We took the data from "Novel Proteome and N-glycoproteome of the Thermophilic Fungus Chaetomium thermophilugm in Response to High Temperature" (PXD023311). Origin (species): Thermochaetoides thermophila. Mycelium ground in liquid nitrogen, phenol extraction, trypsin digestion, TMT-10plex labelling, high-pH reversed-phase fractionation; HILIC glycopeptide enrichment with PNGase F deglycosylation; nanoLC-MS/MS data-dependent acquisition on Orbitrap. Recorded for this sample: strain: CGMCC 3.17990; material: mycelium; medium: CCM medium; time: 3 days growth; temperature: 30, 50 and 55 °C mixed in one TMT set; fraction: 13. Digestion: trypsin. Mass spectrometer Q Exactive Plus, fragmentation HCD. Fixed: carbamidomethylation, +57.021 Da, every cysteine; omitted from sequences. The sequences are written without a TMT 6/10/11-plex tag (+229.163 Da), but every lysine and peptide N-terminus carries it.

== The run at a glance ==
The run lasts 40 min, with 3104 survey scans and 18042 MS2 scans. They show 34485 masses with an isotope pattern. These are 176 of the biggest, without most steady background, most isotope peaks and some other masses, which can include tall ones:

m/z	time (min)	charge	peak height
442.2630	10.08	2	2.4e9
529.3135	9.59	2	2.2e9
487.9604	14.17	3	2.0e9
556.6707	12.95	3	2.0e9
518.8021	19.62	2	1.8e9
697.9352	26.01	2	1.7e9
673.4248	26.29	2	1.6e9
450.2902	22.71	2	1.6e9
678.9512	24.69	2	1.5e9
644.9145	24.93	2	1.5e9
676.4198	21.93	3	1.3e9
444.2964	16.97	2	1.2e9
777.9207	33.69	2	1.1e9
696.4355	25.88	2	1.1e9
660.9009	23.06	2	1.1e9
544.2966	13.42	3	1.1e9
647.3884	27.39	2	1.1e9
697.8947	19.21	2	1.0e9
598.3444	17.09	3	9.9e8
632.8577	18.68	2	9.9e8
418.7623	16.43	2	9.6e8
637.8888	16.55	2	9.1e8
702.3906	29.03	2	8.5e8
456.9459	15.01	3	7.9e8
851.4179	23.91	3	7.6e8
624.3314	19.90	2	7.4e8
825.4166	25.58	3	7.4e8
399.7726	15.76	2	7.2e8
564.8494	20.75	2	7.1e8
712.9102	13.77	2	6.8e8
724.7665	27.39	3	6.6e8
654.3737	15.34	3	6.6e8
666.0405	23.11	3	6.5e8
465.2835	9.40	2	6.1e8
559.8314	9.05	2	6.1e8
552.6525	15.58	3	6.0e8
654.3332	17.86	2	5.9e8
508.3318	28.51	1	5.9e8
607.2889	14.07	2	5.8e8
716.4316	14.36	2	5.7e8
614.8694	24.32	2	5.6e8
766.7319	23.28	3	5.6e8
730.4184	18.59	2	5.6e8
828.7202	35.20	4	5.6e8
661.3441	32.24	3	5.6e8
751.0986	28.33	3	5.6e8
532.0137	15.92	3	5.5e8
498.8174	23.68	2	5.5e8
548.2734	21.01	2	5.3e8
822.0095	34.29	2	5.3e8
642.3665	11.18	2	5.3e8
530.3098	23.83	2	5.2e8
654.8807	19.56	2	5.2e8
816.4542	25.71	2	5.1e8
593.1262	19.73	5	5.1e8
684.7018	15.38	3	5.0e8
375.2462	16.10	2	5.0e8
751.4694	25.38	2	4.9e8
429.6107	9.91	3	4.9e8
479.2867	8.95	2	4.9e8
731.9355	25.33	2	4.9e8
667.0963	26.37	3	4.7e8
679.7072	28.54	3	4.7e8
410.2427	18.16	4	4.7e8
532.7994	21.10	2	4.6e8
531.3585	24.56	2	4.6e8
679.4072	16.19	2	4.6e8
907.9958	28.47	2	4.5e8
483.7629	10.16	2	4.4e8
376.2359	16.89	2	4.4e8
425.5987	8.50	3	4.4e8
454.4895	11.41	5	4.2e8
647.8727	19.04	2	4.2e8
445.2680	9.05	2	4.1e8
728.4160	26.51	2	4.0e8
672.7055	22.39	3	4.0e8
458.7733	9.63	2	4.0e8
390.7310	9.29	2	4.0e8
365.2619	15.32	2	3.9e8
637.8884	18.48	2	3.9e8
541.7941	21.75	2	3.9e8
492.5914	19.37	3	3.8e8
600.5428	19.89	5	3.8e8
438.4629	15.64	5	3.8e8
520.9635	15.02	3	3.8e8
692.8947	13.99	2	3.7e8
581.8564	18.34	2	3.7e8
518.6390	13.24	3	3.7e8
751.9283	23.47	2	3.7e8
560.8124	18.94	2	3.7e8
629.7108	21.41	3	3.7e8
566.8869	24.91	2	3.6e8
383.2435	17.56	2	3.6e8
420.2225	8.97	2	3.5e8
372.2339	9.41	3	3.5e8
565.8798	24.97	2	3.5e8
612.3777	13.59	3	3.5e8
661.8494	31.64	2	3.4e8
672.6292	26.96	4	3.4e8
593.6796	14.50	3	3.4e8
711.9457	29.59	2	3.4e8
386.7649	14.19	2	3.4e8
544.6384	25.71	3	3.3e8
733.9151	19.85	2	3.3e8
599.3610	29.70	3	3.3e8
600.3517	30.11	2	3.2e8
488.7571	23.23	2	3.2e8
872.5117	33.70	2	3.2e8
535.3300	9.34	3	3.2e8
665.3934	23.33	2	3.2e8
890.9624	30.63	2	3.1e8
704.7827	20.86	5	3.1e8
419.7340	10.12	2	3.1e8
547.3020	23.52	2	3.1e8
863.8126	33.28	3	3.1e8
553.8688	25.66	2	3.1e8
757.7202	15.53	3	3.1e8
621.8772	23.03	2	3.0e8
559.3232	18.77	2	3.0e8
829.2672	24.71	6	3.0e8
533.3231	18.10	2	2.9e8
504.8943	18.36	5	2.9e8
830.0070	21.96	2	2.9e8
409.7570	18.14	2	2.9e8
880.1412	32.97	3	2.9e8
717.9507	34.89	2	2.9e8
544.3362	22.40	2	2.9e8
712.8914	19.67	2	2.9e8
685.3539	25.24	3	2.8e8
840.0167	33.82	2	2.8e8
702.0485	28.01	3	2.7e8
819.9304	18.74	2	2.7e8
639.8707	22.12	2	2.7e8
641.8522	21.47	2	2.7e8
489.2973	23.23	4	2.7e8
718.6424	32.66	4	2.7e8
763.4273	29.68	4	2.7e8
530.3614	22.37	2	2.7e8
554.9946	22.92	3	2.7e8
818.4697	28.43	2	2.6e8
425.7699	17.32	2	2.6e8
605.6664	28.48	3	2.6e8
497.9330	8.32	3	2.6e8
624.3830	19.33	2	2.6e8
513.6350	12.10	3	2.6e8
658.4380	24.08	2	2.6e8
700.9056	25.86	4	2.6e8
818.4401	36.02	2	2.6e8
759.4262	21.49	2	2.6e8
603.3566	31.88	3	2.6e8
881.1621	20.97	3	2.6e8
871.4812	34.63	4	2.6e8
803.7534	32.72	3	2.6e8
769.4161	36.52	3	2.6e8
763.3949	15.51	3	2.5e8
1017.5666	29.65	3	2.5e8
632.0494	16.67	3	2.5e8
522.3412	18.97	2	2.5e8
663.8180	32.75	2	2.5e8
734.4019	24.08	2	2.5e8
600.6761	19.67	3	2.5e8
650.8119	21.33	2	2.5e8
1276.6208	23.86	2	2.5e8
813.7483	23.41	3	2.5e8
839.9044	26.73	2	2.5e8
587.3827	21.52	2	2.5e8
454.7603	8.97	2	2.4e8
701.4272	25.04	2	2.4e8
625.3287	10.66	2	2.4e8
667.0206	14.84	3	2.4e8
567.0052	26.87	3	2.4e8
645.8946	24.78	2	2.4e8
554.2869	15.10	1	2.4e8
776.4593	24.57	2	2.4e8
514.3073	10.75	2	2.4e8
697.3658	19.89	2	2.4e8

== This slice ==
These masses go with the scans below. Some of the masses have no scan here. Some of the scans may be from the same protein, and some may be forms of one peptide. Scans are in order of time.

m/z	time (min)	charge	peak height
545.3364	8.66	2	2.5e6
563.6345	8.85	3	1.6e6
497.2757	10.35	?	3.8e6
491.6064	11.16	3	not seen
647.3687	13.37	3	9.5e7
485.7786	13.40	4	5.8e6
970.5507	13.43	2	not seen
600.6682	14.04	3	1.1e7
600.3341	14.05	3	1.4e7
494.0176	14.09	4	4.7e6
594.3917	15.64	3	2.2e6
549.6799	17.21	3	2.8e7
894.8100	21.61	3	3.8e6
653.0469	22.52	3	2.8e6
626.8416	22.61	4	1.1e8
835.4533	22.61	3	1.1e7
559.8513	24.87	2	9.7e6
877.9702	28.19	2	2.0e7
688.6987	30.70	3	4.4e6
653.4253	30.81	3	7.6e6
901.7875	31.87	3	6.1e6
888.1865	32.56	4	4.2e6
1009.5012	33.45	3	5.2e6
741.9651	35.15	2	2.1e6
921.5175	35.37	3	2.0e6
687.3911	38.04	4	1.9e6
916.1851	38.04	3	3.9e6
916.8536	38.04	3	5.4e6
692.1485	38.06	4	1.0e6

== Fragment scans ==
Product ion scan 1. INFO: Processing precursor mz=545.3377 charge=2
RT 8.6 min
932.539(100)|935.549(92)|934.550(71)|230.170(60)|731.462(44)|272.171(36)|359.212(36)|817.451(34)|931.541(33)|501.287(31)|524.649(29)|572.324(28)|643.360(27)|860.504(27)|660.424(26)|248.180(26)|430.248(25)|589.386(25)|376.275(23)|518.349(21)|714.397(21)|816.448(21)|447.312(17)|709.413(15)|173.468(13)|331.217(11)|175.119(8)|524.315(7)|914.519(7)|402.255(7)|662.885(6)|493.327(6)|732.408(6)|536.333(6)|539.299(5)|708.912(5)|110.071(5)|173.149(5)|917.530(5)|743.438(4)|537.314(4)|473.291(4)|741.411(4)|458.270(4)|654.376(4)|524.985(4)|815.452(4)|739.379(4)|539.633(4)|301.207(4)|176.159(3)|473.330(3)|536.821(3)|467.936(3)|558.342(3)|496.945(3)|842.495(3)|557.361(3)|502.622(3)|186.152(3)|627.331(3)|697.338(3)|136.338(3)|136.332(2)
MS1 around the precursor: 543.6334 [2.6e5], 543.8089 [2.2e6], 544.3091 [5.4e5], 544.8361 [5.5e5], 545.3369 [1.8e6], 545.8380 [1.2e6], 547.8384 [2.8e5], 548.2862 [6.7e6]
Suggested sequence: EAAAAAK (confidence 99%)
From: Ran-specific GTPase-activating protein 1-like protein (CTHT_0026550, G0S6K6, Chaetomium thermophilum)
Peak identities: 230.170 = whole tag, 331.217 = a(1), 359.212 = b(1), 376.275 = y(1), 402.255 = a(2), 430.248 = b(2), 447.312 = y(2), 473.291 = a(3), 501.287 = b(3), 518.349 = y(3), 536.333 = p-H2O 2+, 536.821 = p-NH3 2+, 572.324 = b(4), 589.386 = y(4), 643.360 = b(5), 660.424 = y(5), 714.397 = b(6), 731.462 = y(6)

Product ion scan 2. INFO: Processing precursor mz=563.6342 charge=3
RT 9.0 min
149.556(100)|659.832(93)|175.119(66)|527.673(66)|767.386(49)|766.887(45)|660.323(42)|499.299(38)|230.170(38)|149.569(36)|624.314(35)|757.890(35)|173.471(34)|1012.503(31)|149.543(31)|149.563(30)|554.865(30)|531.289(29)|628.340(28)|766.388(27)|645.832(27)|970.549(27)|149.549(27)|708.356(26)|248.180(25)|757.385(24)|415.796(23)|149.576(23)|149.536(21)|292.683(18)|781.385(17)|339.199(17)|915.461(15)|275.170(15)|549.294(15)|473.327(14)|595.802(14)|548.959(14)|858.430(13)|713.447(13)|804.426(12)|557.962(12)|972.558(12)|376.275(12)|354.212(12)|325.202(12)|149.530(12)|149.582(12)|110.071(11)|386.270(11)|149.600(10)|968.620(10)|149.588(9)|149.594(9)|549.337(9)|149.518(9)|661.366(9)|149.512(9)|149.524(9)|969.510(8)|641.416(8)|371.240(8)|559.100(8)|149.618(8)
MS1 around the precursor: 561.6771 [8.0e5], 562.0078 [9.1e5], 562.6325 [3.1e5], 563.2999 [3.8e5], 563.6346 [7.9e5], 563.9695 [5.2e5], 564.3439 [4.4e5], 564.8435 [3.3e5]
Suggested sequence: YRQPGTEEGAPVR (confidence 99%)
From: DNA replication licensing factor MCM3 (CTHT_0034110, G0S643, Chaetomium thermophilum)
Peak identities: 175.119 = y(1), 230.170 = whole tag, 275.170 = b(2) 2+, 339.199 = b(3) 2+, 354.212 = y(3)-NH3, 371.240 = y(3), 499.299 = y(5), 531.289 = b(7) 2+, 549.337 = b(2), 557.962 = p-NH3 3+, 595.802 = b(8) 2+, 624.314 = b(9) 2+, 628.340 = y(6), 659.832 = b(10) 2+, 708.356 = b(11) 2+, 757.385 = y(7), 757.890 = b(12) 2+, 858.430 = y(8), 915.461 = y(9), 1012.503 = y(10)

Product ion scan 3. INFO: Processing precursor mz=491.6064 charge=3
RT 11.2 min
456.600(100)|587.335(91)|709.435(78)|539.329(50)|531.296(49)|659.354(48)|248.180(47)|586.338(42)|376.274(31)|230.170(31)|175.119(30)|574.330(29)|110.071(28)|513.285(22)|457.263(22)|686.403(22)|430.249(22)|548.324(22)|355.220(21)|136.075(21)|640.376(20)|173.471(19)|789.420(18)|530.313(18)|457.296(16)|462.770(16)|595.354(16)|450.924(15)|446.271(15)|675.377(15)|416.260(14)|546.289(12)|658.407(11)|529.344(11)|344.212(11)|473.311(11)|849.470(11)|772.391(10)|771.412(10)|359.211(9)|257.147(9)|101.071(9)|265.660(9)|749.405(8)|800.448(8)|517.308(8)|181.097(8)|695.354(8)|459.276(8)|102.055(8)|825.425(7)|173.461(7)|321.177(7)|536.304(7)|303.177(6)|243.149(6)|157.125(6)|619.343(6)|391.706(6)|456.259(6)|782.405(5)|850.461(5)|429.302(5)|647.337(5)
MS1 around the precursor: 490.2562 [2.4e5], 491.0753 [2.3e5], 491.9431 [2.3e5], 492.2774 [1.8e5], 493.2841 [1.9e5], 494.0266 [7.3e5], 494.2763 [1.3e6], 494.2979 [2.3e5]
Suggested sequence: unidentified

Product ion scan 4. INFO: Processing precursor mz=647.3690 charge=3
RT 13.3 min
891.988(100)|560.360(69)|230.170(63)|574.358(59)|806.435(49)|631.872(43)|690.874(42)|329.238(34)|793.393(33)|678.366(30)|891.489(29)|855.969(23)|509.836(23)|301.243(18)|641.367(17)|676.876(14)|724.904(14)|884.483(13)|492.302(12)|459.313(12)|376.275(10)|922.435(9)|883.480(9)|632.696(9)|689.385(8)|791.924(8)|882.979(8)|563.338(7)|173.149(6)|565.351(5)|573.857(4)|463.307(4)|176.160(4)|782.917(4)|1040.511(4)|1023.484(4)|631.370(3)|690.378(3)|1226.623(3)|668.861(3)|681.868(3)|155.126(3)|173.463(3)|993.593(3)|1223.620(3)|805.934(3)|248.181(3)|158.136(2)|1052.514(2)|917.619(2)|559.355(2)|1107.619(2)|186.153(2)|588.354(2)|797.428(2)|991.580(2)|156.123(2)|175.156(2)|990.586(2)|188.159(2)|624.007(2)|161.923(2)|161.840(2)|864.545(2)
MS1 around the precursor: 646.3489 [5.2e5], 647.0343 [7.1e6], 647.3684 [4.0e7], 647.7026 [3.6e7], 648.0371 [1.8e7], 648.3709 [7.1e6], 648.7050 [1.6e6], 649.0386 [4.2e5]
Suggested sequence: VYADDETKPSK (confidence 99%)
From: Actin-related protein 2/3 complex subunit 3 (CTHT_0020780, G0S3F0, Chaetomium thermophilum)
Peak identities: 230.170 = whole tag, 301.243 = a(1), 329.238 = b(1), 376.275 = y(1), 459.313 = y(4) 2+, 463.307 = y(2), 492.302 = b(2), 509.836 = y(5) 2+, 560.360 = y(3), 563.338 = b(3), 565.351 = y(6)-H2O 2+, 574.358 = y(6) 2+, 588.354 = ETK internal, 631.872 = y(7) 2+, 641.367 = p-H2O 3+, 678.366 = b(4), 681.868 = b(8)-H2O 2+, 689.385 = y(8) 2+, 690.874 = b(8) 2+, 724.904 = y(9) 2+, 782.917 = b(10) 2+, 793.393 = b(5), 797.428 = y(10)-H2O 2+, 806.435 = y(10) 2+, 917.619 = y(4), 922.435 = b(6), 1023.484 = b(7)

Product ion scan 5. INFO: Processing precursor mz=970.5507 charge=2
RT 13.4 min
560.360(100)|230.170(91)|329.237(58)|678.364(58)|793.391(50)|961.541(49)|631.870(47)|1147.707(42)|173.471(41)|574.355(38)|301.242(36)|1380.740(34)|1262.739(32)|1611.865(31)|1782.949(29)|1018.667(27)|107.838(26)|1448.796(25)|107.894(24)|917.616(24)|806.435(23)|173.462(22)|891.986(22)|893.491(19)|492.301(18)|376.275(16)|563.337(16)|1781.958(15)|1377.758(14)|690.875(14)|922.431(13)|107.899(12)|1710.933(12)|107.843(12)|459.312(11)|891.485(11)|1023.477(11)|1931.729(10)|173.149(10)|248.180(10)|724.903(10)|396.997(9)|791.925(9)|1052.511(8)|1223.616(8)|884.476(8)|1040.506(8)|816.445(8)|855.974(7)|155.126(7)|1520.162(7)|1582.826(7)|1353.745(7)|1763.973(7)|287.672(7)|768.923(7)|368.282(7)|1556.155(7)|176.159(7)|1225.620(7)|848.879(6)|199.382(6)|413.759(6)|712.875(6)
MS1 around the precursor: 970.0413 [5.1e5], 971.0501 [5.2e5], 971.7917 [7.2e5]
Same neutral mass as scan 4, in a different charge state and at about the same time. Recurring here: scan 4's b(8) 2+, y(1), y(3), y(4), y(6) 2+, y(7) 2+, y(9) 2+ and y(10) 2+.
Suggested sequence: VYADDETKPSK (confidence 99%)
From: Actin-related protein 2/3 complex subunit 3 (CTHT_0020780, G0S3F0, Chaetomium thermophilum)
Peak identities: 230.170 = whole tag, 301.242 = a(1), 329.237 = b(1), 376.275 = y(1), 459.312 = TK internal, 492.301 = b(2), 560.360 = y(3), 563.337 = b(3), 574.355 = y(6) 2+, 631.870 = y(7) 2+, 678.364 = b(4), 690.875 = b(8) 2+, 724.903 = y(9) 2+, 793.391 = b(5), 806.435 = y(10) 2+, 917.616 = y(4), 922.431 = b(6), 961.541 = p-H2O 2+, 1018.667 = y(5), 1023.477 = b(7), 1147.707 = y(6), 1262.739 = y(7), 1377.758 = y(8), 1380.740 = b(8), 1448.796 = y(9), 1611.865 = y(10)

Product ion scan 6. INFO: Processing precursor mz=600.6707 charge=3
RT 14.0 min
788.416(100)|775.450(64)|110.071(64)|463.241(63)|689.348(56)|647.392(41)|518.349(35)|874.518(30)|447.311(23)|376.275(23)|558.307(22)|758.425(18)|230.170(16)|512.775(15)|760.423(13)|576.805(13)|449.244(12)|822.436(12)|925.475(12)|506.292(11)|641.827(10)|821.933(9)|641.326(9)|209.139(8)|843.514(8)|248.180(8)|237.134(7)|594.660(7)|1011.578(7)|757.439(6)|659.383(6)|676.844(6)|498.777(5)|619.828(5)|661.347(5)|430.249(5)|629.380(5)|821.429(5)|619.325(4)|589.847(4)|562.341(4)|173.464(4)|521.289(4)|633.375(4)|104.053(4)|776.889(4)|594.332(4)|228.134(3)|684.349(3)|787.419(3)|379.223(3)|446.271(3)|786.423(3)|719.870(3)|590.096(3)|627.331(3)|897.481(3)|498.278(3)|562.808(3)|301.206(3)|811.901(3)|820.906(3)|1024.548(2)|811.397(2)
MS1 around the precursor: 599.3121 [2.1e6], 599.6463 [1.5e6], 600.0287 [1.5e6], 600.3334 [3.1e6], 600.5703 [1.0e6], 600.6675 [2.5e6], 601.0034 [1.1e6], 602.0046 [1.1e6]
Suggested sequence: AEQMVHVQEAAK isolated at M+1 (confidence 99%)
From: Uncharacterized protein (CTHT_0072760, G0SG01, Chaetomium thermophilum)
Peak identities: 104.053 = M immonium, 110.071 = H immonium, 209.139 = VH-CO internal, 228.134 = VQ internal, 230.170 = whole tag, 237.134 = VH internal, 301.206 = b(1), 376.275 = y(1), 379.223 = y(5)-H2O 2+, 430.249 = b(2), 447.311 = y(2), 463.241 = b(6) 2+, 506.292 = y(7) 2+, 512.775 = b(7) 2+, 518.349 = y(3), 558.307 = b(3), 576.805 = b(8) 2+, 594.332 = p-H2O 3+, 594.660 = p-NH3 3+, 629.380 = y(4)-H2O, 641.326 = b(9) 2+, 641.827 = b(9) 2+ M+1, 647.392 = y(4), 676.844 = b(10) 2+, 689.348 = b(4), 757.439 = y(5)-H2O, 758.425 = y(5)-NH3, 760.423 = a(5), 775.450 = y(5), 788.416 = b(5), 874.518 = y(6), 897.481 = a(6), 925.475 = b(6), 1011.578 = y(7), 1024.548 = b(7)

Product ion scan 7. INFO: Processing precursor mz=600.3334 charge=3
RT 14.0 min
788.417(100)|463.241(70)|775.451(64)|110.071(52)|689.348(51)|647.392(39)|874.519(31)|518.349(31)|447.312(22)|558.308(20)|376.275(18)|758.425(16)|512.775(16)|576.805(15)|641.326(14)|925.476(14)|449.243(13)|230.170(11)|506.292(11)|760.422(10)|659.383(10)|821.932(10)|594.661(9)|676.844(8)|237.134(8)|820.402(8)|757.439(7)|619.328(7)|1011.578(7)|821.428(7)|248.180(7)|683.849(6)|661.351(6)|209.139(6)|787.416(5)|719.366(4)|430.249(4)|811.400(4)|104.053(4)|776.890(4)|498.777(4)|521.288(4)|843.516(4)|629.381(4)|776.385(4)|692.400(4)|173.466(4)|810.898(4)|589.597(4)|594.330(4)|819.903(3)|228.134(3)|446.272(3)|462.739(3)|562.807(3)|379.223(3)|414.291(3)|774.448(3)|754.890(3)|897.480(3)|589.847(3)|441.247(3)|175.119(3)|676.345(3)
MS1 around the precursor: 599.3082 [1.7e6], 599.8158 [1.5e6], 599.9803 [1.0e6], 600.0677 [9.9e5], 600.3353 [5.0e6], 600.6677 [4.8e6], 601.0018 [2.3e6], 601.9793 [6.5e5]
Suggested sequence: AEQMVHVQEAAK (confidence 99%)
From: Uncharacterized protein (CTHT_0072760, G0SG01, Chaetomium thermophilum)
Peak identities: 104.053 = M immonium, 110.071 = H immonium, 209.139 = VH-CO internal, 228.134 = VQ internal, 230.170 = whole tag, 237.134 = VH internal, 376.275 = y(1), 379.223 = y(5)-H2O 2+, 430.249 = b(2), 447.312 = y(2), 463.241 = b(6) 2+, 506.292 = y(7) 2+, 512.775 = b(7) 2+, 518.349 = y(3), 558.308 = b(3), 576.805 = b(8) 2+, 594.330 = p-H2O 3+, 594.661 = p-NH3 3+, 629.381 = y(4)-H2O, 641.326 = b(9) 2+, 647.392 = y(4), 661.351 = a(4), 676.844 = b(10) 2+, 689.348 = b(4), 757.439 = y(5)-H2O, 758.425 = y(5)-NH3, 760.422 = a(5), 775.451 = y(5), 788.417 = b(5), 874.519 = y(6), 897.480 = a(6), 925.476 = b(6), 1011.578 = y(7)

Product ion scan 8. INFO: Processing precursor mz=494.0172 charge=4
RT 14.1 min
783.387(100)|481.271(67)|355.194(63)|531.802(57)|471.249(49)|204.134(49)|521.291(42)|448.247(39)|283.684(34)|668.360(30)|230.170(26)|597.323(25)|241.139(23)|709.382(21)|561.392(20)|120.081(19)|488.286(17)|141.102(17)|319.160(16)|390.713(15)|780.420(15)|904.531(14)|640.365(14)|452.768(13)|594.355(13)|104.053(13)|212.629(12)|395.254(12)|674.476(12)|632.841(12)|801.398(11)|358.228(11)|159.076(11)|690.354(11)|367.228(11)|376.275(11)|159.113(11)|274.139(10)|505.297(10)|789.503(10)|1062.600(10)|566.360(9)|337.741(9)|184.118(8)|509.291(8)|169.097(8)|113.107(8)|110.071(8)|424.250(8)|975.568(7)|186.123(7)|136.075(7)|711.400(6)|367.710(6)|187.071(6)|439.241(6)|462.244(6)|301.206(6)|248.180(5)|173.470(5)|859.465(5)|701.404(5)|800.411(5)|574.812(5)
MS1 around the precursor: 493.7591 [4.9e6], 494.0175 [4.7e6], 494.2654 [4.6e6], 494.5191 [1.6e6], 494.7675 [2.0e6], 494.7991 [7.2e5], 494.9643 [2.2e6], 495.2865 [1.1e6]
Suggested sequence: HGGLDAYFEHLQK (confidence 90%)
From: Tetratricopeptide repeat domain-containing protein (CTHT_0031070, G0S484, Chaetomium thermophilum)
Peak identities: 110.071 = H immonium, 120.081 = F immonium, 136.075 = Y immonium, 184.118 = b(1) 2+, 212.629 = b(2) 2+, 230.170 = whole tag, 241.139 = b(3) 2+, 355.194 = b(5) 2+, 367.228 = b(1), 376.275 = y(1), 390.713 = b(6) 2+, 424.250 = b(2), 481.271 = b(3), 566.360 = a(4), 594.355 = b(4), 597.323 = y(7) 2+, 632.841 = y(8) 2+, 690.354 = y(9) 2+, 709.382 = b(5), 780.420 = b(6)

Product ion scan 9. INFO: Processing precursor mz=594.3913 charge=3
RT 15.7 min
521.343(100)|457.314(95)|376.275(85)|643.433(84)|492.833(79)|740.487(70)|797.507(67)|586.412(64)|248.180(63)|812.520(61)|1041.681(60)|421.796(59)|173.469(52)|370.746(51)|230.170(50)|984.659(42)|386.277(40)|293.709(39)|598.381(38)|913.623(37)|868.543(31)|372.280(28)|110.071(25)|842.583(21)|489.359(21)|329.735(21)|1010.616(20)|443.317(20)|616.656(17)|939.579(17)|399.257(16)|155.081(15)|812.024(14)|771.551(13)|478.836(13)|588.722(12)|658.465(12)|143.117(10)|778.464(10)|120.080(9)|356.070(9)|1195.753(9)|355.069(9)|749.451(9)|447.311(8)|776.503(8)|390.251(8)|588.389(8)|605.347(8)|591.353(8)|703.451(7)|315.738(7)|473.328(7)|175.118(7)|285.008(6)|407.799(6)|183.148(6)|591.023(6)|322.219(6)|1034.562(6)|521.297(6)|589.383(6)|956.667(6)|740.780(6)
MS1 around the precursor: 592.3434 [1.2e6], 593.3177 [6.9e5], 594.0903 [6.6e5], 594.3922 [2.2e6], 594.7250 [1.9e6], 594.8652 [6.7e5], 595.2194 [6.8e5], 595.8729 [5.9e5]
Suggested sequence: KAIAAAGPGPIK (confidence 99%)
From: DUF2433 domain-containing protein (CTHT_0043510, G0S8V0, Chaetomium thermophilum)
Peak identities: 155.081 = GP internal, 230.170 = whole tag, 293.709 = y(3) 2+, 322.219 = y(4) 2+, 329.735 = b(2) 2+, 370.746 = y(5) 2+, 376.275 = y(1), 386.277 = b(3) 2+, 399.257 = y(6) 2+, 421.796 = b(4) 2+, 457.314 = b(5) 2+, 489.359 = y(2), 492.833 = b(6) 2+, 521.343 = b(7) 2+, 586.412 = y(3), 588.389 = p-H2O 3+, 588.722 = p-H2O 3+ M+1, 598.381 = b(9) 2+, 643.433 = y(4), 658.465 = b(2), 703.451 = b(11) 2+, 740.487 = y(5), 771.551 = b(3), 797.507 = y(6), 842.583 = b(4), 868.543 = y(7), 913.623 = b(5), 939.579 = y(8), 956.667 = a(6), 984.659 = b(6), 1010.616 = y(9), 1041.681 = b(7), 1195.753 = b(9)

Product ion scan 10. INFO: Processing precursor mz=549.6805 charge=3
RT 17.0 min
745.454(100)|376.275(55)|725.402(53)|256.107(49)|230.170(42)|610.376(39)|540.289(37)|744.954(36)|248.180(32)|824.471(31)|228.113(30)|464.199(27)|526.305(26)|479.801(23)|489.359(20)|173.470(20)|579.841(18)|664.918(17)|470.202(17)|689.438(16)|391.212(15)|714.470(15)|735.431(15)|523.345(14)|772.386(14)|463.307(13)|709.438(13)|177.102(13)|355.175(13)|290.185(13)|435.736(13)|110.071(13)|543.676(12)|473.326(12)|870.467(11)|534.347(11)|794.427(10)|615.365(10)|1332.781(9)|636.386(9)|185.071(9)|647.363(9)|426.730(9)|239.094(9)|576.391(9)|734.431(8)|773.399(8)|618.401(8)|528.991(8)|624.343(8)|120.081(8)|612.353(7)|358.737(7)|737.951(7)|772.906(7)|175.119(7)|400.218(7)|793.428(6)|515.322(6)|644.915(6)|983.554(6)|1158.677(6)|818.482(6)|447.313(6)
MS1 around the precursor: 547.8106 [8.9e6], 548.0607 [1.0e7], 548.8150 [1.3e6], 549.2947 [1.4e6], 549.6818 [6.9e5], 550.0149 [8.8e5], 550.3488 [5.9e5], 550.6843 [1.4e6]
Suggested sequence: KELEAELK (confidence 45%); KELEALEK (confidence 30%)
These differ by one swap of neighbours.
Peak identities, taking the likeliest candidate: 230.170 = whole tag, 358.737 = b(2) 2+, 376.275 = y(1), 479.801 = b(4) 2+, 489.359 = y(2), 515.322 = b(5) 2+, 543.676 = p-H2O 3+, 579.841 = b(6) 2+, 618.401 = y(3), 636.386 = b(7) 2+, 689.438 = y(4), 818.482 = y(5), 1158.677 = b(6)

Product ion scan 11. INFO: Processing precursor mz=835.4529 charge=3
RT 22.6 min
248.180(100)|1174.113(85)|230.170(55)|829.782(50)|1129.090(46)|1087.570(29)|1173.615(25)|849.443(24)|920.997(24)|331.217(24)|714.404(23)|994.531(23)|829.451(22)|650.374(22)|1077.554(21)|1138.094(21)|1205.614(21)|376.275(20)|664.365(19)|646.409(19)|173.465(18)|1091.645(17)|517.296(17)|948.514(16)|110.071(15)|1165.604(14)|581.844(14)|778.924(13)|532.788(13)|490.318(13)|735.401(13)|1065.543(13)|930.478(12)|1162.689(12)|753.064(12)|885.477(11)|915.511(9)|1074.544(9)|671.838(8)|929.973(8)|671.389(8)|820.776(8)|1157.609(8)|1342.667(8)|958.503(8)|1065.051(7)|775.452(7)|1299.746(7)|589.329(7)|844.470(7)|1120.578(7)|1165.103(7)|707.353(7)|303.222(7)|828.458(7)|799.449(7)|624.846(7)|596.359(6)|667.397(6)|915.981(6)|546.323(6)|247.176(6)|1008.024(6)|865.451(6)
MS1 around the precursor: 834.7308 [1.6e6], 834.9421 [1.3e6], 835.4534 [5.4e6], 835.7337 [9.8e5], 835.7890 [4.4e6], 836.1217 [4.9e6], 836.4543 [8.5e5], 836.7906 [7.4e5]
Suggested sequence: NVIDQHQLAVQAYQAYGK (confidence 90%)
From: Carnitine O-acetyltransferase, mitochondrial (CTHT_0034140, G0S646, Chaetomium thermophilum)
Peak identities: 110.071 = H immonium, 230.170 = whole tag, 376.275 = y(1), 532.788 = b(7) 2+, 589.329 = b(8) 2+, 596.359 = y(3), 624.846 = b(9) 2+, 650.374 = y(4)-NH3, 664.365 = y(10) 2+, 667.397 = y(4), 671.389 = b(4), 799.449 = b(5), 829.451 = p-H2O 3+, 829.782 = p-NH3 3+, 1065.051 = b(17) 2+, 1157.609 = y(8)

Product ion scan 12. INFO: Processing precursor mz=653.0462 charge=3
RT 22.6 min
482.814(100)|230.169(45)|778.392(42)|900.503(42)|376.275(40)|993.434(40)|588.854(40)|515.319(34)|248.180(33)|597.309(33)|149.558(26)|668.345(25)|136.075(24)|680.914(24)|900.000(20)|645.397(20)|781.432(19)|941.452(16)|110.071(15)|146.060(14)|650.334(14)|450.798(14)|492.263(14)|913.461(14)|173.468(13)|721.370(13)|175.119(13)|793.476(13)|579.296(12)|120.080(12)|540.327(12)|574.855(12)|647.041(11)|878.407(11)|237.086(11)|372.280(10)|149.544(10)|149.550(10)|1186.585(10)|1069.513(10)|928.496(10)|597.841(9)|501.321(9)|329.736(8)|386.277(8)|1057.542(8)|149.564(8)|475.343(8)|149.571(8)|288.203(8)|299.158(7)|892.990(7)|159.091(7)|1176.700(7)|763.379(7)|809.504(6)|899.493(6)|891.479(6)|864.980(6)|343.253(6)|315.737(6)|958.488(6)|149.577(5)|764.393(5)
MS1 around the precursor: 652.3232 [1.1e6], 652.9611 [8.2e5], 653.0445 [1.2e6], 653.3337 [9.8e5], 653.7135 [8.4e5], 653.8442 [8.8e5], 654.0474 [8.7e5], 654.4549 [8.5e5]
Suggested sequence: KAIEEFIAPNGPGR (confidence 99%)
From: Carnitine O-acetyltransferase, mitochondrial (CTHT_0034140, G0S646, Chaetomium thermophilum)
Peak identities: 120.080 = F immonium, 175.119 = y(1), 230.169 = whole tag, 299.158 = y(6) 2+, 329.736 = b(2) 2+, 386.277 = b(3) 2+, 450.798 = b(4) 2+, 515.319 = b(5) 2+, 588.854 = b(6) 2+, 597.309 = y(6), 645.397 = b(7) 2+, 647.041 = p-H2O 3+, 650.334 = y(12) 2+, 668.345 = y(7), 680.914 = b(8) 2+, 781.432 = y(8), 928.496 = y(9), 1057.542 = y(10), 1176.700 = b(6), 1186.585 = y(11)

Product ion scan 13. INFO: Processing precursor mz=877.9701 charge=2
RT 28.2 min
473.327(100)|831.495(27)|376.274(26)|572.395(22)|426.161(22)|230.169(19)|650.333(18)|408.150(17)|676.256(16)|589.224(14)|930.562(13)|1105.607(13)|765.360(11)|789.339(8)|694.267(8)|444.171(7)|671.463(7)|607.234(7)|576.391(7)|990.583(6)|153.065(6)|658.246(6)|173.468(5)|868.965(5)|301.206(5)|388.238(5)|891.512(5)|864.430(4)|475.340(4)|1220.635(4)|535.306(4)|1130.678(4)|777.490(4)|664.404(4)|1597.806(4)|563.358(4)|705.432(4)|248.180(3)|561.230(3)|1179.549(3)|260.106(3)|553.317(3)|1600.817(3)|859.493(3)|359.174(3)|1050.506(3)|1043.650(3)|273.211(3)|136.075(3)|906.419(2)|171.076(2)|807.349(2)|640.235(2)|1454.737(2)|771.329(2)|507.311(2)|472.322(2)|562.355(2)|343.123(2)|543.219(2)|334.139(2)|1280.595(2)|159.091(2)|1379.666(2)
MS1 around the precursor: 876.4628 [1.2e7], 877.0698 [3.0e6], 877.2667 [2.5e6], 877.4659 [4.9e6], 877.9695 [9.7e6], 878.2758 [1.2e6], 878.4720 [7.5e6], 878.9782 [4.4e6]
Suggested sequence: ASFN[Deamidated]DVWETVK (confidence 99%)
From: DUF2433 domain-containing protein (CTHT_0043510, G0S8V0, Chaetomium thermophilum)
Peak identities: 159.091 = W immonium, 230.169 = whole tag, 273.211 = a(1), 301.206 = b(1), 376.274 = y(1), 388.238 = b(2), 475.340 = y(2), 507.311 = a(3), 535.306 = b(3), 576.391 = y(3), 650.333 = b(4), 705.432 = y(4), 765.360 = b(5), 864.430 = b(6), 868.965 = p-H2O 2+, 891.512 = y(5), 990.583 = y(6), 1050.506 = b(7), 1105.607 = y(7), 1179.549 = b(8), 1220.635 = y(8), 1280.595 = b(9), 1379.666 = b(10), 1454.737 = y(10)

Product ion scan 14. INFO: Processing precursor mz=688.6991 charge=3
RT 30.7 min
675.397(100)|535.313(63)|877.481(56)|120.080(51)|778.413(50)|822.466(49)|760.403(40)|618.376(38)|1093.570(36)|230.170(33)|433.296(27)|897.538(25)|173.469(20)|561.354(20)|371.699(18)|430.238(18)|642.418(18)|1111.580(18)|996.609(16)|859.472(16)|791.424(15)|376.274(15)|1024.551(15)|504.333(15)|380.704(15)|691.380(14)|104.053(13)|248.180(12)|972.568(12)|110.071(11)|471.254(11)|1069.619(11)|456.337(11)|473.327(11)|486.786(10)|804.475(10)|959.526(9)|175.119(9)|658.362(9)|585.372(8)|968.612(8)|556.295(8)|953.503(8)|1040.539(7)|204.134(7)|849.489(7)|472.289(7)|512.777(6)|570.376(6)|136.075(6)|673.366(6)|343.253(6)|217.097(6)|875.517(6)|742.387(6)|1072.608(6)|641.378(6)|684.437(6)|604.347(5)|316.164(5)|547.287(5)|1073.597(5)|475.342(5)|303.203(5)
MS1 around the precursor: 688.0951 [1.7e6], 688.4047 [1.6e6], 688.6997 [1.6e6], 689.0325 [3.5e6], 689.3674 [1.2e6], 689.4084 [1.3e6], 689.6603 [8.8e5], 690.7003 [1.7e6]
Suggested sequence: unknown

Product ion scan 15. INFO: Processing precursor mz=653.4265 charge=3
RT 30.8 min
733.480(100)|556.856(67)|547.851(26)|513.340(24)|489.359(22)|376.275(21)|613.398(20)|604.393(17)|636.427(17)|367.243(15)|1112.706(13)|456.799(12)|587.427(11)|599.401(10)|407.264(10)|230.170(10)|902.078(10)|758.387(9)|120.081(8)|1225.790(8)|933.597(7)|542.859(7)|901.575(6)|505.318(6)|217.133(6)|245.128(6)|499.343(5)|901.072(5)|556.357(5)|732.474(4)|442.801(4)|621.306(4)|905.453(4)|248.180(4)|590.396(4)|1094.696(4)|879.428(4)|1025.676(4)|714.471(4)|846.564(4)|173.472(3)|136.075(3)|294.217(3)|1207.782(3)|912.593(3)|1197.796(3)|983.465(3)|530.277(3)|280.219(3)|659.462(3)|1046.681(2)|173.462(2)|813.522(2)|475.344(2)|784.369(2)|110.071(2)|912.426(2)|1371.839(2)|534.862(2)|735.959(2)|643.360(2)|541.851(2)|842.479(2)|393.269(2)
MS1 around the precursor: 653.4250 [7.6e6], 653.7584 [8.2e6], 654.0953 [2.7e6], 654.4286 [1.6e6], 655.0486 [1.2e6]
Suggested sequence: KPEVLSIPFLK (confidence 99%)
From: DNA replication licensing factor MCM3 (CTHT_0034110, G0S643, Chaetomium thermophilum)
Peak identities: 120.081 = F immonium, 217.133 = PF-CO internal, 230.170 = whole tag, 245.128 = PF internal, 294.217 = b(1) 2+, 367.243 = y(4) 2+, 376.275 = y(1), 407.264 = b(3) 2+, 456.799 = b(4) 2+, 489.359 = y(2), 513.340 = b(5) 2+, 547.851 = b(6)-H2O 2+, 556.856 = b(6) 2+, 587.427 = b(1), 604.393 = b(7)-H2O 2+, 613.398 = b(7) 2+, 636.427 = y(3), 733.480 = y(4), 813.522 = b(3), 846.564 = y(5), 912.593 = b(4), 933.597 = y(6), 1025.676 = b(5), 1046.681 = y(7), 1094.696 = b(6)-H2O, 1112.706 = b(6), 1197.796 = a(7), 1207.782 = b(7)-H2O, 1225.790 = b(7), 1371.839 = y(10)
Probable second peptide in the scan: DQGIDFFSSNVELGPNGVEK (4+), giving 505.318 = y(2), 530.277 = b(3), 643.360 = b(4), 758.387 = b(5), 905.453 = b(6)

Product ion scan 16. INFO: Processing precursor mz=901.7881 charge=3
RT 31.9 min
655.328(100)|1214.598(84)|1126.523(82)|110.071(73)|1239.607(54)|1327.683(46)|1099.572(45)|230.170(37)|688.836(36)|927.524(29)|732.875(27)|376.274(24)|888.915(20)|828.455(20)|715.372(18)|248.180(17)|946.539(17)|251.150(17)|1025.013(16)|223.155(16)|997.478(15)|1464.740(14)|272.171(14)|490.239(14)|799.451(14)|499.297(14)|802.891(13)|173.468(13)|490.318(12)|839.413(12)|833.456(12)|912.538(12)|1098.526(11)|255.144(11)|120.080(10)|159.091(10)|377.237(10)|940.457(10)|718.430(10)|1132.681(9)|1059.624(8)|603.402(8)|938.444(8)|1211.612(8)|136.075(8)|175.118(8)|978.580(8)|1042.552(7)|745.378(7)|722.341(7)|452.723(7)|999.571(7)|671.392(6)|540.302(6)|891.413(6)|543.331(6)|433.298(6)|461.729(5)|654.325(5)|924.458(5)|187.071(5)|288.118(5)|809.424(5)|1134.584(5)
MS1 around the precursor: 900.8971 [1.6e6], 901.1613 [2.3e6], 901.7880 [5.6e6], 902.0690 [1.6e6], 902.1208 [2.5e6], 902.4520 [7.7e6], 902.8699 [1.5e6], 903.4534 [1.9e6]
Suggested sequence: FYDPSTGEIHIDGDVLSELNPR (confidence 99%)
From: Uncharacterized protein (CTHT_0072760, G0SG01, Chaetomium thermophilum)
Peak identities: 110.071 = H immonium, 120.080 = F immonium, 136.075 = Y immonium, 175.118 = y(1), 187.071 = GE internal, 223.155 = IH-CO internal, 230.170 = whole tag, 251.150 = IH internal, 255.144 = y(2)-NH3, 272.171 = y(2), 288.118 = TGE internal, 377.237 = b(1), 499.297 = y(4), 540.302 = b(2), 655.328 = b(3), 688.836 = b(10) 2+, 715.372 = y(6), 732.875 = y(13) 2+, 745.378 = b(11) 2+, 802.891 = b(12) 2+, 828.455 = y(7), 839.413 = b(5), 888.915 = b(14) 2+, 924.458 = y(17)-NH3 2+, 927.524 = y(8), 938.444 = b(15) 2+, 940.457 = b(6), 997.478 = b(7), 1025.013 = y(19) 2+, 1042.552 = y(9), 1098.526 = a(8), 1099.572 = y(10), 1126.523 = b(8), 1211.612 = a(9), 1214.598 = y(11), 1239.607 = b(9), 1327.683 = y(12), 1464.740 = y(13)

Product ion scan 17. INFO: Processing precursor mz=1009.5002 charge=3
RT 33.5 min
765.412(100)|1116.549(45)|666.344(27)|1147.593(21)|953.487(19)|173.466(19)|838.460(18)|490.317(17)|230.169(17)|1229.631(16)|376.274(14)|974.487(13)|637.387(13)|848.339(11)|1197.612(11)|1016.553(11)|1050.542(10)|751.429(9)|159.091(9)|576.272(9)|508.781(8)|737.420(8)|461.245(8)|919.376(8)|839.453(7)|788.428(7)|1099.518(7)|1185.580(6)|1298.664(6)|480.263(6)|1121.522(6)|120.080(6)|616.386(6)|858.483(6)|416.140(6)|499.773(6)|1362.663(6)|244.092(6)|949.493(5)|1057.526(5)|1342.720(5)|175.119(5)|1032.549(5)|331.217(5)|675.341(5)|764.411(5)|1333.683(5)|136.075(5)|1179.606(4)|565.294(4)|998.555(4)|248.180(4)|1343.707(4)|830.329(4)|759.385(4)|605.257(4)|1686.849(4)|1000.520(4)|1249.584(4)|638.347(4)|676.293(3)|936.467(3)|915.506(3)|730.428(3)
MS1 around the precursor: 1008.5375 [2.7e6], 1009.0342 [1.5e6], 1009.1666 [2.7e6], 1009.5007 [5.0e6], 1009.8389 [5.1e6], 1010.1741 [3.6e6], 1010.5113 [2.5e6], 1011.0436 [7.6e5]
Suggested sequence: TTIAGGQGTM[Oxidation]WTTLLQM[Oxidation]GELVDTANR (confidence 80%); TTIAGGQGTMW[Oxidation]TTLLQM[Oxidation]GELVDTANR (confidence 10%)
These differ only in where the modification sits.
From: DUF2433 domain-containing protein (CTHT_0043510, G0S8V0, Chaetomium thermophilum)
Peak identities, taking the likeliest candidate: 159.091 = W immonium, 175.119 = y(1), 230.169 = whole tag, 331.217 = b(1), 461.245 = y(4), 576.272 = y(5), 616.386 = b(4), 675.341 = y(6), 730.428 = b(6), 788.428 = y(7), 858.483 = b(7), 915.506 = b(8), 974.487 = y(9), 1016.553 = b(9), 1057.526 = y(10)-CH4SO, 1121.522 = y(10), 1185.580 = y(11)-CH4SO, 1249.584 = y(11), 1298.664 = y(12)-CH4SO, 1362.663 = y(12)

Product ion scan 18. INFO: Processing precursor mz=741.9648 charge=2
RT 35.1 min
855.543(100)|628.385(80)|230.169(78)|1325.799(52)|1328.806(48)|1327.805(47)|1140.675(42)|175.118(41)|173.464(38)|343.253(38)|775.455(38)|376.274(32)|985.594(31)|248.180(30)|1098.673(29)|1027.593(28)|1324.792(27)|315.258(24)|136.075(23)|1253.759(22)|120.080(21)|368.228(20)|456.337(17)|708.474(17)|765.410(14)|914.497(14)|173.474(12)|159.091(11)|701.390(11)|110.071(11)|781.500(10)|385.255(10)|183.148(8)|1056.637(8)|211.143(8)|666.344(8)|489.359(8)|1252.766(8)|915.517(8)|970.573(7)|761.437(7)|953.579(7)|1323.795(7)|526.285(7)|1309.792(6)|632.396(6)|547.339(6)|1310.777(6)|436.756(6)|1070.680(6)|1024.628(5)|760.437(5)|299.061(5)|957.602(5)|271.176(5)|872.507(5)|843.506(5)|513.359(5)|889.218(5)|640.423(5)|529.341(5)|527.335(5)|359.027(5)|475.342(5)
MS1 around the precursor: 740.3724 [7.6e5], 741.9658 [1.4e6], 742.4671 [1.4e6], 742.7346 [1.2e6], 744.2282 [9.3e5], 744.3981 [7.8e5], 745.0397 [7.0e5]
Suggested sequence: LIGN[Deamidated]FPLLPLR (confidence 99%)
From: Actin-related protein 2/3 complex subunit 3 (CTHT_0020780, G0S3F0, Chaetomium thermophilum)
Peak identities: 120.080 = F immonium, 175.118 = y(1), 183.148 = PL-CO internal, 211.143 = PL internal, 230.169 = whole tag, 271.176 = y(2)-NH3, 315.258 = a(1), 343.253 = b(1), 368.228 = y(3)-NH3, 385.255 = y(3), 456.337 = b(2), 513.359 = b(3), 628.385 = b(4), 708.474 = y(6), 775.455 = b(5), 855.543 = y(7), 872.507 = b(6), 957.602 = a(7), 970.573 = y(8), 985.594 = b(7), 1027.593 = y(9), 1070.680 = a(8), 1098.673 = b(8), 1140.675 = y(10)

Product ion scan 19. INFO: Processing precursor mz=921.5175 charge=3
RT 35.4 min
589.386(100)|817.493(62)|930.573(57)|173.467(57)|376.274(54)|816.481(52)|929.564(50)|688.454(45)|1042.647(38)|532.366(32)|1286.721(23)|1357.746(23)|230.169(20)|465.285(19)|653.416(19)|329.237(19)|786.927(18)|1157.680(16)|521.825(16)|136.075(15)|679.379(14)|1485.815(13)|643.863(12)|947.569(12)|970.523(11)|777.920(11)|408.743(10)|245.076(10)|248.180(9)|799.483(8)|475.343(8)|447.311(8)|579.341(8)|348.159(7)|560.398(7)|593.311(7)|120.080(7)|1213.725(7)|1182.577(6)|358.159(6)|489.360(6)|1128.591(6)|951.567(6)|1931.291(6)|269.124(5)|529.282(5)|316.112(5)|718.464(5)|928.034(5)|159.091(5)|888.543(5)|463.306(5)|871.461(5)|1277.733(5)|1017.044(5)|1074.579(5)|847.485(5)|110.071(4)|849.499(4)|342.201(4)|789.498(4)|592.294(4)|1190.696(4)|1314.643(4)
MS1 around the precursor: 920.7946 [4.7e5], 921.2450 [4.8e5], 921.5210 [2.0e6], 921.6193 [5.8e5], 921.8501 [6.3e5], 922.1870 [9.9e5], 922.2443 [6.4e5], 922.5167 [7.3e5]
Suggested sequence: VPNLYIIDEAQSM[Oxidation]LLEVGGVK (confidence 99%)
From: DUF2433 domain-containing protein (CTHT_0043510, G0S8V0, Chaetomium thermophilum)
Peak identities: 136.075 = Y immonium, 230.169 = whole tag, 245.076 = DE internal, 316.112 = DEA internal, 329.237 = b(1), 342.201 = IID internal, 348.159 = SM[Oxidation]L internal, 358.159 = IDE internal, 376.274 = y(1), 475.343 = y(2), 532.366 = y(3), 589.386 = y(4), 653.416 = b(4), 688.454 = y(5), 799.483 = y(6)-H2O, 816.481 = b(5), 817.493 = y(6), 929.564 = b(6), 930.573 = y(7), 1042.647 = b(7), 1157.680 = b(8), 1190.696 = y(9), 1213.725 = y(10)-CH4SO, 1277.733 = y(10), 1286.721 = b(9), 1357.746 = b(10), 1485.815 = b(11)

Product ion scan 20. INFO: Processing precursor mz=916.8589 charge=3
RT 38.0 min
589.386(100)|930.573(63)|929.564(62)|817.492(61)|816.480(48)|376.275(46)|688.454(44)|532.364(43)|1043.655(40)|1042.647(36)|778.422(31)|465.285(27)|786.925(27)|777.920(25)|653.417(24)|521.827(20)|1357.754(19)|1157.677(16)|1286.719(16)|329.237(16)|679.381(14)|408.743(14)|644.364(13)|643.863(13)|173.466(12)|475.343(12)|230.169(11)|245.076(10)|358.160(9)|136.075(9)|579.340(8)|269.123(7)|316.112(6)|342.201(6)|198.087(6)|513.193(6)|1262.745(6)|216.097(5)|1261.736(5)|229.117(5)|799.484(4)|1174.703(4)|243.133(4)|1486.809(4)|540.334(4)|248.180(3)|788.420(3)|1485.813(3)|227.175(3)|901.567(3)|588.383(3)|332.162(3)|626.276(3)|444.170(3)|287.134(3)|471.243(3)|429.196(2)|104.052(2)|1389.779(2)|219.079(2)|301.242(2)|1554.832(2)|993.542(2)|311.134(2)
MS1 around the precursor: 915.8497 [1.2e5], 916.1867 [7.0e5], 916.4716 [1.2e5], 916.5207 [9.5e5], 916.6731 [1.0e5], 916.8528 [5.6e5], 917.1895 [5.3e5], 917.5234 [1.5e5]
Suggested sequence: VPNLYIIDEAQSMLLEVGGVK isolated at M+2 (confidence 90%)
From: DUF2433 domain-containing protein (CTHT_0043510, G0S8V0, Chaetomium thermophilum)
Peak identities: 104.052 = M immonium, 136.075 = Y immonium, 198.087 = QS-H2O internal, 216.097 = QS internal, 219.079 = SM internal, 227.175 = II internal, 229.117 = ID internal, 230.169 = whole tag, 243.133 = LE internal, 245.076 = DE internal, 269.123 = AQS-H2O internal, 287.134 = AQS internal, 301.242 = a(1), 316.112 = DEA internal, 329.237 = b(1), 332.162 = SML internal, 342.201 = IID internal, 358.160 = IDE internal, 376.275 = y(1), 429.196 = IDEA internal, 444.170 = DEAQ internal, 471.243 = IIDE internal, 475.343 = y(2), 532.364 = y(3), 540.334 = b(3), 579.340 = y(9)-NH3 2+, 589.386 = y(4), 653.417 = b(4), 688.454 = y(5), 786.925 = y(13)-NH3 2+, 799.484 = y(6)-H2O, 816.480 = b(5), 817.492 = y(6), 901.567 = a(6), 929.564 = b(6), 930.573 = y(7), 1042.647 = b(7), 1043.655 = y(8), 1157.677 = b(8), 1174.703 = y(9), 1261.736 = y(10), 1262.745 = y(10) M+1, 1286.719 = b(9), 1357.754 = b(10), 1485.813 = b(11), 1486.809 = b(11) M+1, 1554.832 = b(12)-H2O

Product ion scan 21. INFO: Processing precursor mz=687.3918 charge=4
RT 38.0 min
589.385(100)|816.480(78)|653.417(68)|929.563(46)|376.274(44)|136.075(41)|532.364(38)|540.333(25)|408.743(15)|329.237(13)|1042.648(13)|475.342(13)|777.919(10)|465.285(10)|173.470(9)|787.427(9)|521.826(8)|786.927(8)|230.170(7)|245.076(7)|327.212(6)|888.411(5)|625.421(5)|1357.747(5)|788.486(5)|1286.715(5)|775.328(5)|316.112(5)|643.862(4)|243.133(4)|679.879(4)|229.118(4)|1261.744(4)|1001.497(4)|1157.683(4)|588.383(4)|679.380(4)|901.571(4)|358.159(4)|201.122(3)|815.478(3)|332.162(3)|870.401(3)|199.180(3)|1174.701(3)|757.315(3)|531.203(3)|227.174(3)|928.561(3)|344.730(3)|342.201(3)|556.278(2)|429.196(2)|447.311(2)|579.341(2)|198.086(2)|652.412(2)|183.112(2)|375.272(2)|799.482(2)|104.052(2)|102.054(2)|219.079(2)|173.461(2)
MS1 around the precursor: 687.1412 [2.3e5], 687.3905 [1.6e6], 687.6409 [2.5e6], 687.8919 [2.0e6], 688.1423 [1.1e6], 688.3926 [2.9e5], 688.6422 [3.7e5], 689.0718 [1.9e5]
Compared with scan 19, the neutral mass is about 15.99 Da lighter. The peaks in common include that scan's b(7), b(8), b(9), b(10), y(1), y(2), y(3) and y(4). Shifted by that mass: scan 19's y(9) to 1174.701, y(10) to 1261.744.
Suggested sequence: VPNLYIIDEAQSMLLEVGGVK (confidence 99%)
From: DUF2433 domain-containing protein (CTHT_0043510, G0S8V0, Chaetomium thermophilum)
Peak identities: 102.054 = E immonium, 104.052 = M immonium, 136.075 = Y immonium, 199.180 = II-CO internal, 201.122 = ID-CO internal, 219.079 = SM internal, 227.174 = II internal, 229.118 = ID internal, 230.170 = whole tag, 243.133 = LE internal, 245.076 = DE internal, 316.112 = DEA internal, 329.237 = b(1), 332.162 = SML internal, 342.201 = IID internal, 344.730 = y(5) 2+, 358.159 = IDE internal, 376.274 = y(1), 429.196 = IDEA internal, 475.342 = y(2), 532.364 = y(3), 540.333 = b(3), 579.341 = y(9)-NH3 2+, 589.385 = y(4), 625.421 = a(4), 653.417 = b(4), 786.927 = y(13)-NH3 2+, 787.427 = y(13)-NH3 2+ M+1, 788.486 = a(5), 799.482 = y(6)-H2O, 816.480 = b(5), 901.571 = a(6), 929.563 = b(6), 1042.648 = b(7), 1157.683 = b(8), 1174.701 = y(9), 1261.744 = y(10), 1286.715 = b(9), 1357.747 = b(10)

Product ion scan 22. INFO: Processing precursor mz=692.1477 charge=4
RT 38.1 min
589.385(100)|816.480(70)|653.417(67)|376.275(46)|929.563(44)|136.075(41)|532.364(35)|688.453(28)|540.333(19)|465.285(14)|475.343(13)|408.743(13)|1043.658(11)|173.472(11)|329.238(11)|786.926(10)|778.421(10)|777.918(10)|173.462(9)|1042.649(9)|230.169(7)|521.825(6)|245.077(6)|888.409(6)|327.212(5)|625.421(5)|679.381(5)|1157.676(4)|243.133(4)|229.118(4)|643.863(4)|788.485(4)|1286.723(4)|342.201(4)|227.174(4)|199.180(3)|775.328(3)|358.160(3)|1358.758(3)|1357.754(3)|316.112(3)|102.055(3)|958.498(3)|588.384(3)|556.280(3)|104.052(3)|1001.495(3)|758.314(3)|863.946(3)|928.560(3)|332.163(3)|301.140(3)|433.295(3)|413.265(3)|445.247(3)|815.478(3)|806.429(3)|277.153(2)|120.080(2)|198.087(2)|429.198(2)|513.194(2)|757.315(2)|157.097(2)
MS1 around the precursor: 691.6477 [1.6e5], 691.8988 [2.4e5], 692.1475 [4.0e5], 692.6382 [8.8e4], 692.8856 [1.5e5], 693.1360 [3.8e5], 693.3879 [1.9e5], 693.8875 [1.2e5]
Suggested sequence: VPNLYIIDEAQSM[Oxidation]LLEVGGVK isolated at M+3 (confidence 90%)
From: DUF2433 domain-containing protein (CTHT_0043510, G0S8V0, Chaetomium thermophilum)
Peak identities: 102.055 = E immonium, 104.052 = M immonium, 136.075 = Y immonium, 157.097 = VG internal, 199.180 = II-CO internal, 227.174 = II internal, 229.118 = ID internal, 230.169 = whole tag, 243.133 = LE internal, 245.077 = DE internal, 277.153 = LY internal, 316.112 = DEA internal, 329.238 = b(1), 342.201 = IID internal, 358.160 = IDE internal, 376.275 = y(1), 429.198 = IDEA internal, 475.343 = y(2), 532.364 = y(3), 540.333 = b(3), 589.385 = y(4), 625.421 = a(4), 653.417 = b(4), 688.453 = y(5), 788.485 = a(5), 816.480 = b(5), 929.563 = b(6), 1042.649 = b(7), 1043.658 = y(8), 1157.676 = b(8), 1286.723 = b(9), 1357.754 = b(10), 1358.758 = b(10) M+1

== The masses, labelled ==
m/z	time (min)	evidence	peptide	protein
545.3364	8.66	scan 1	EAAAAAK	Ran-specific GTPase-activating protein 1-like protein (G0S6K6)
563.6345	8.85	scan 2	YRQPGTEEGAPVR	DNA replication licensing factor MCM3 (G0S643)
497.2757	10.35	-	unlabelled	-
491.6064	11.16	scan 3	unlabelled	-
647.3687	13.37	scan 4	VYADDETKPSK	Actin-related protein 2/3 complex subunit 3 (G0S3F0)
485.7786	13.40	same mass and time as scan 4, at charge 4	VYADDETKPSK	Actin-related protein 2/3 complex subunit 3 (G0S3F0)
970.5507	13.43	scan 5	VYADDETKPSK	Actin-related protein 2/3 complex subunit 3 (G0S3F0)
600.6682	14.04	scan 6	AEQMVHVQEAAK isolated at M+1	Uncharacterized protein (G0SG01)
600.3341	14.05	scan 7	AEQMVHVQEAAK	Uncharacterized protein (G0SG01)
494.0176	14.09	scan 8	HGGLDAYFEHLQK	Tetratricopeptide repeat domain-containing protein (G0S484)
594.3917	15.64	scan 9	KAIAAAGPGPIK	DUF2433 domain-containing protein (G0S8V0)
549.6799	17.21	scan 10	KELEAELK (only a guess)	-
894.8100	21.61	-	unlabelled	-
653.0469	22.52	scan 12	KAIEEFIAPNGPGR	Carnitine O-acetyltransferase, mitochondrial (G0S646)
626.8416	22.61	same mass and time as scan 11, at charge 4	NVIDQHQLAVQAYQAYGK	Carnitine O-acetyltransferase, mitochondrial (G0S646)
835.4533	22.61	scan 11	NVIDQHQLAVQAYQAYGK	Carnitine O-acetyltransferase, mitochondrial (G0S646)
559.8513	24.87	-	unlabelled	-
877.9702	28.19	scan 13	ASFN[Deamidated]DVWETVK	DUF2433 domain-containing protein (G0S8V0)
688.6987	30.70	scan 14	unlabelled	-
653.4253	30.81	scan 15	KPEVLSIPFLK	DNA replication licensing factor MCM3 (G0S643)
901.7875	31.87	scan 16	FYDPSTGEIHIDGDVLSELNPR	Uncharacterized protein (G0SG01)
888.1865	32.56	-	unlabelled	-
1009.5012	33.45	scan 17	TTIAGGQGTM[Oxidation]WTTLLQM[Oxidation]GELVDTANR (site uncertain)	DUF2433 domain-containing protein (G0S8V0)
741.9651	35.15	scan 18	LIGN[Deamidated]FPLLPLR	Actin-related protein 2/3 complex subunit 3 (G0S3F0)
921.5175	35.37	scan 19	VPNLYIIDEAQSM[Oxidation]LLEVGGVK	DUF2433 domain-containing protein (G0S8V0)
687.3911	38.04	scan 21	VPNLYIIDEAQSMLLEVGGVK	DUF2433 domain-containing protein (G0S8V0)
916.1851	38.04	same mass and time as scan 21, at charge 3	VPNLYIIDEAQSMLLEVGGVK	DUF2433 domain-containing protein (G0S8V0)
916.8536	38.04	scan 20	VPNLYIIDEAQSMLLEVGGVK isolated at M+2	DUF2433 domain-containing protein (G0S8V0)
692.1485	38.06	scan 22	VPNLYIIDEAQSM[Oxidation]LLEVGGVK isolated at M+3	DUF2433 domain-containing protein (G0S8V0)

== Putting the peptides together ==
- Scans 2 and 15: 2 peptides of DNA replication licensing factor MCM3 (CTHT_0034110, G0S643, Chaetomium thermophilum). These scans cover residues 513-525 and 568-578 of its 899 residues.
- Scans 4, 5 and 18: 2 peptides of Actin-related protein 2/3 complex subunit 3 (CTHT_0020780, G0S3F0, Chaetomium thermophilum). These scans cover residues 17-27 and 167-177 of its 192 residues.
- Scans 6, 7 and 16: 2 peptides of Uncharacterized protein (CTHT_0072760, G0SG01, Chaetomium thermophilum). These scans cover residues 501-512 and 1071-1092 of its 1269 residues.
- Scans 9, 13, 17, 19, 20, 21 and 22: 4 peptides of DUF2433 domain-containing protein (CTHT_0043510, G0S8V0, Chaetomium thermophilum). These scans cover residues 208-219, 269-289, 312-337 and 405-415 of its 803 residues.
- Scans 11 and 12: 2 peptides of Carnitine O-acetyltransferase, mitochondrial (CTHT_0034140, G0S646, Chaetomium thermophilum). These scans cover residues 65-78 and 389-406 of its 611 residues.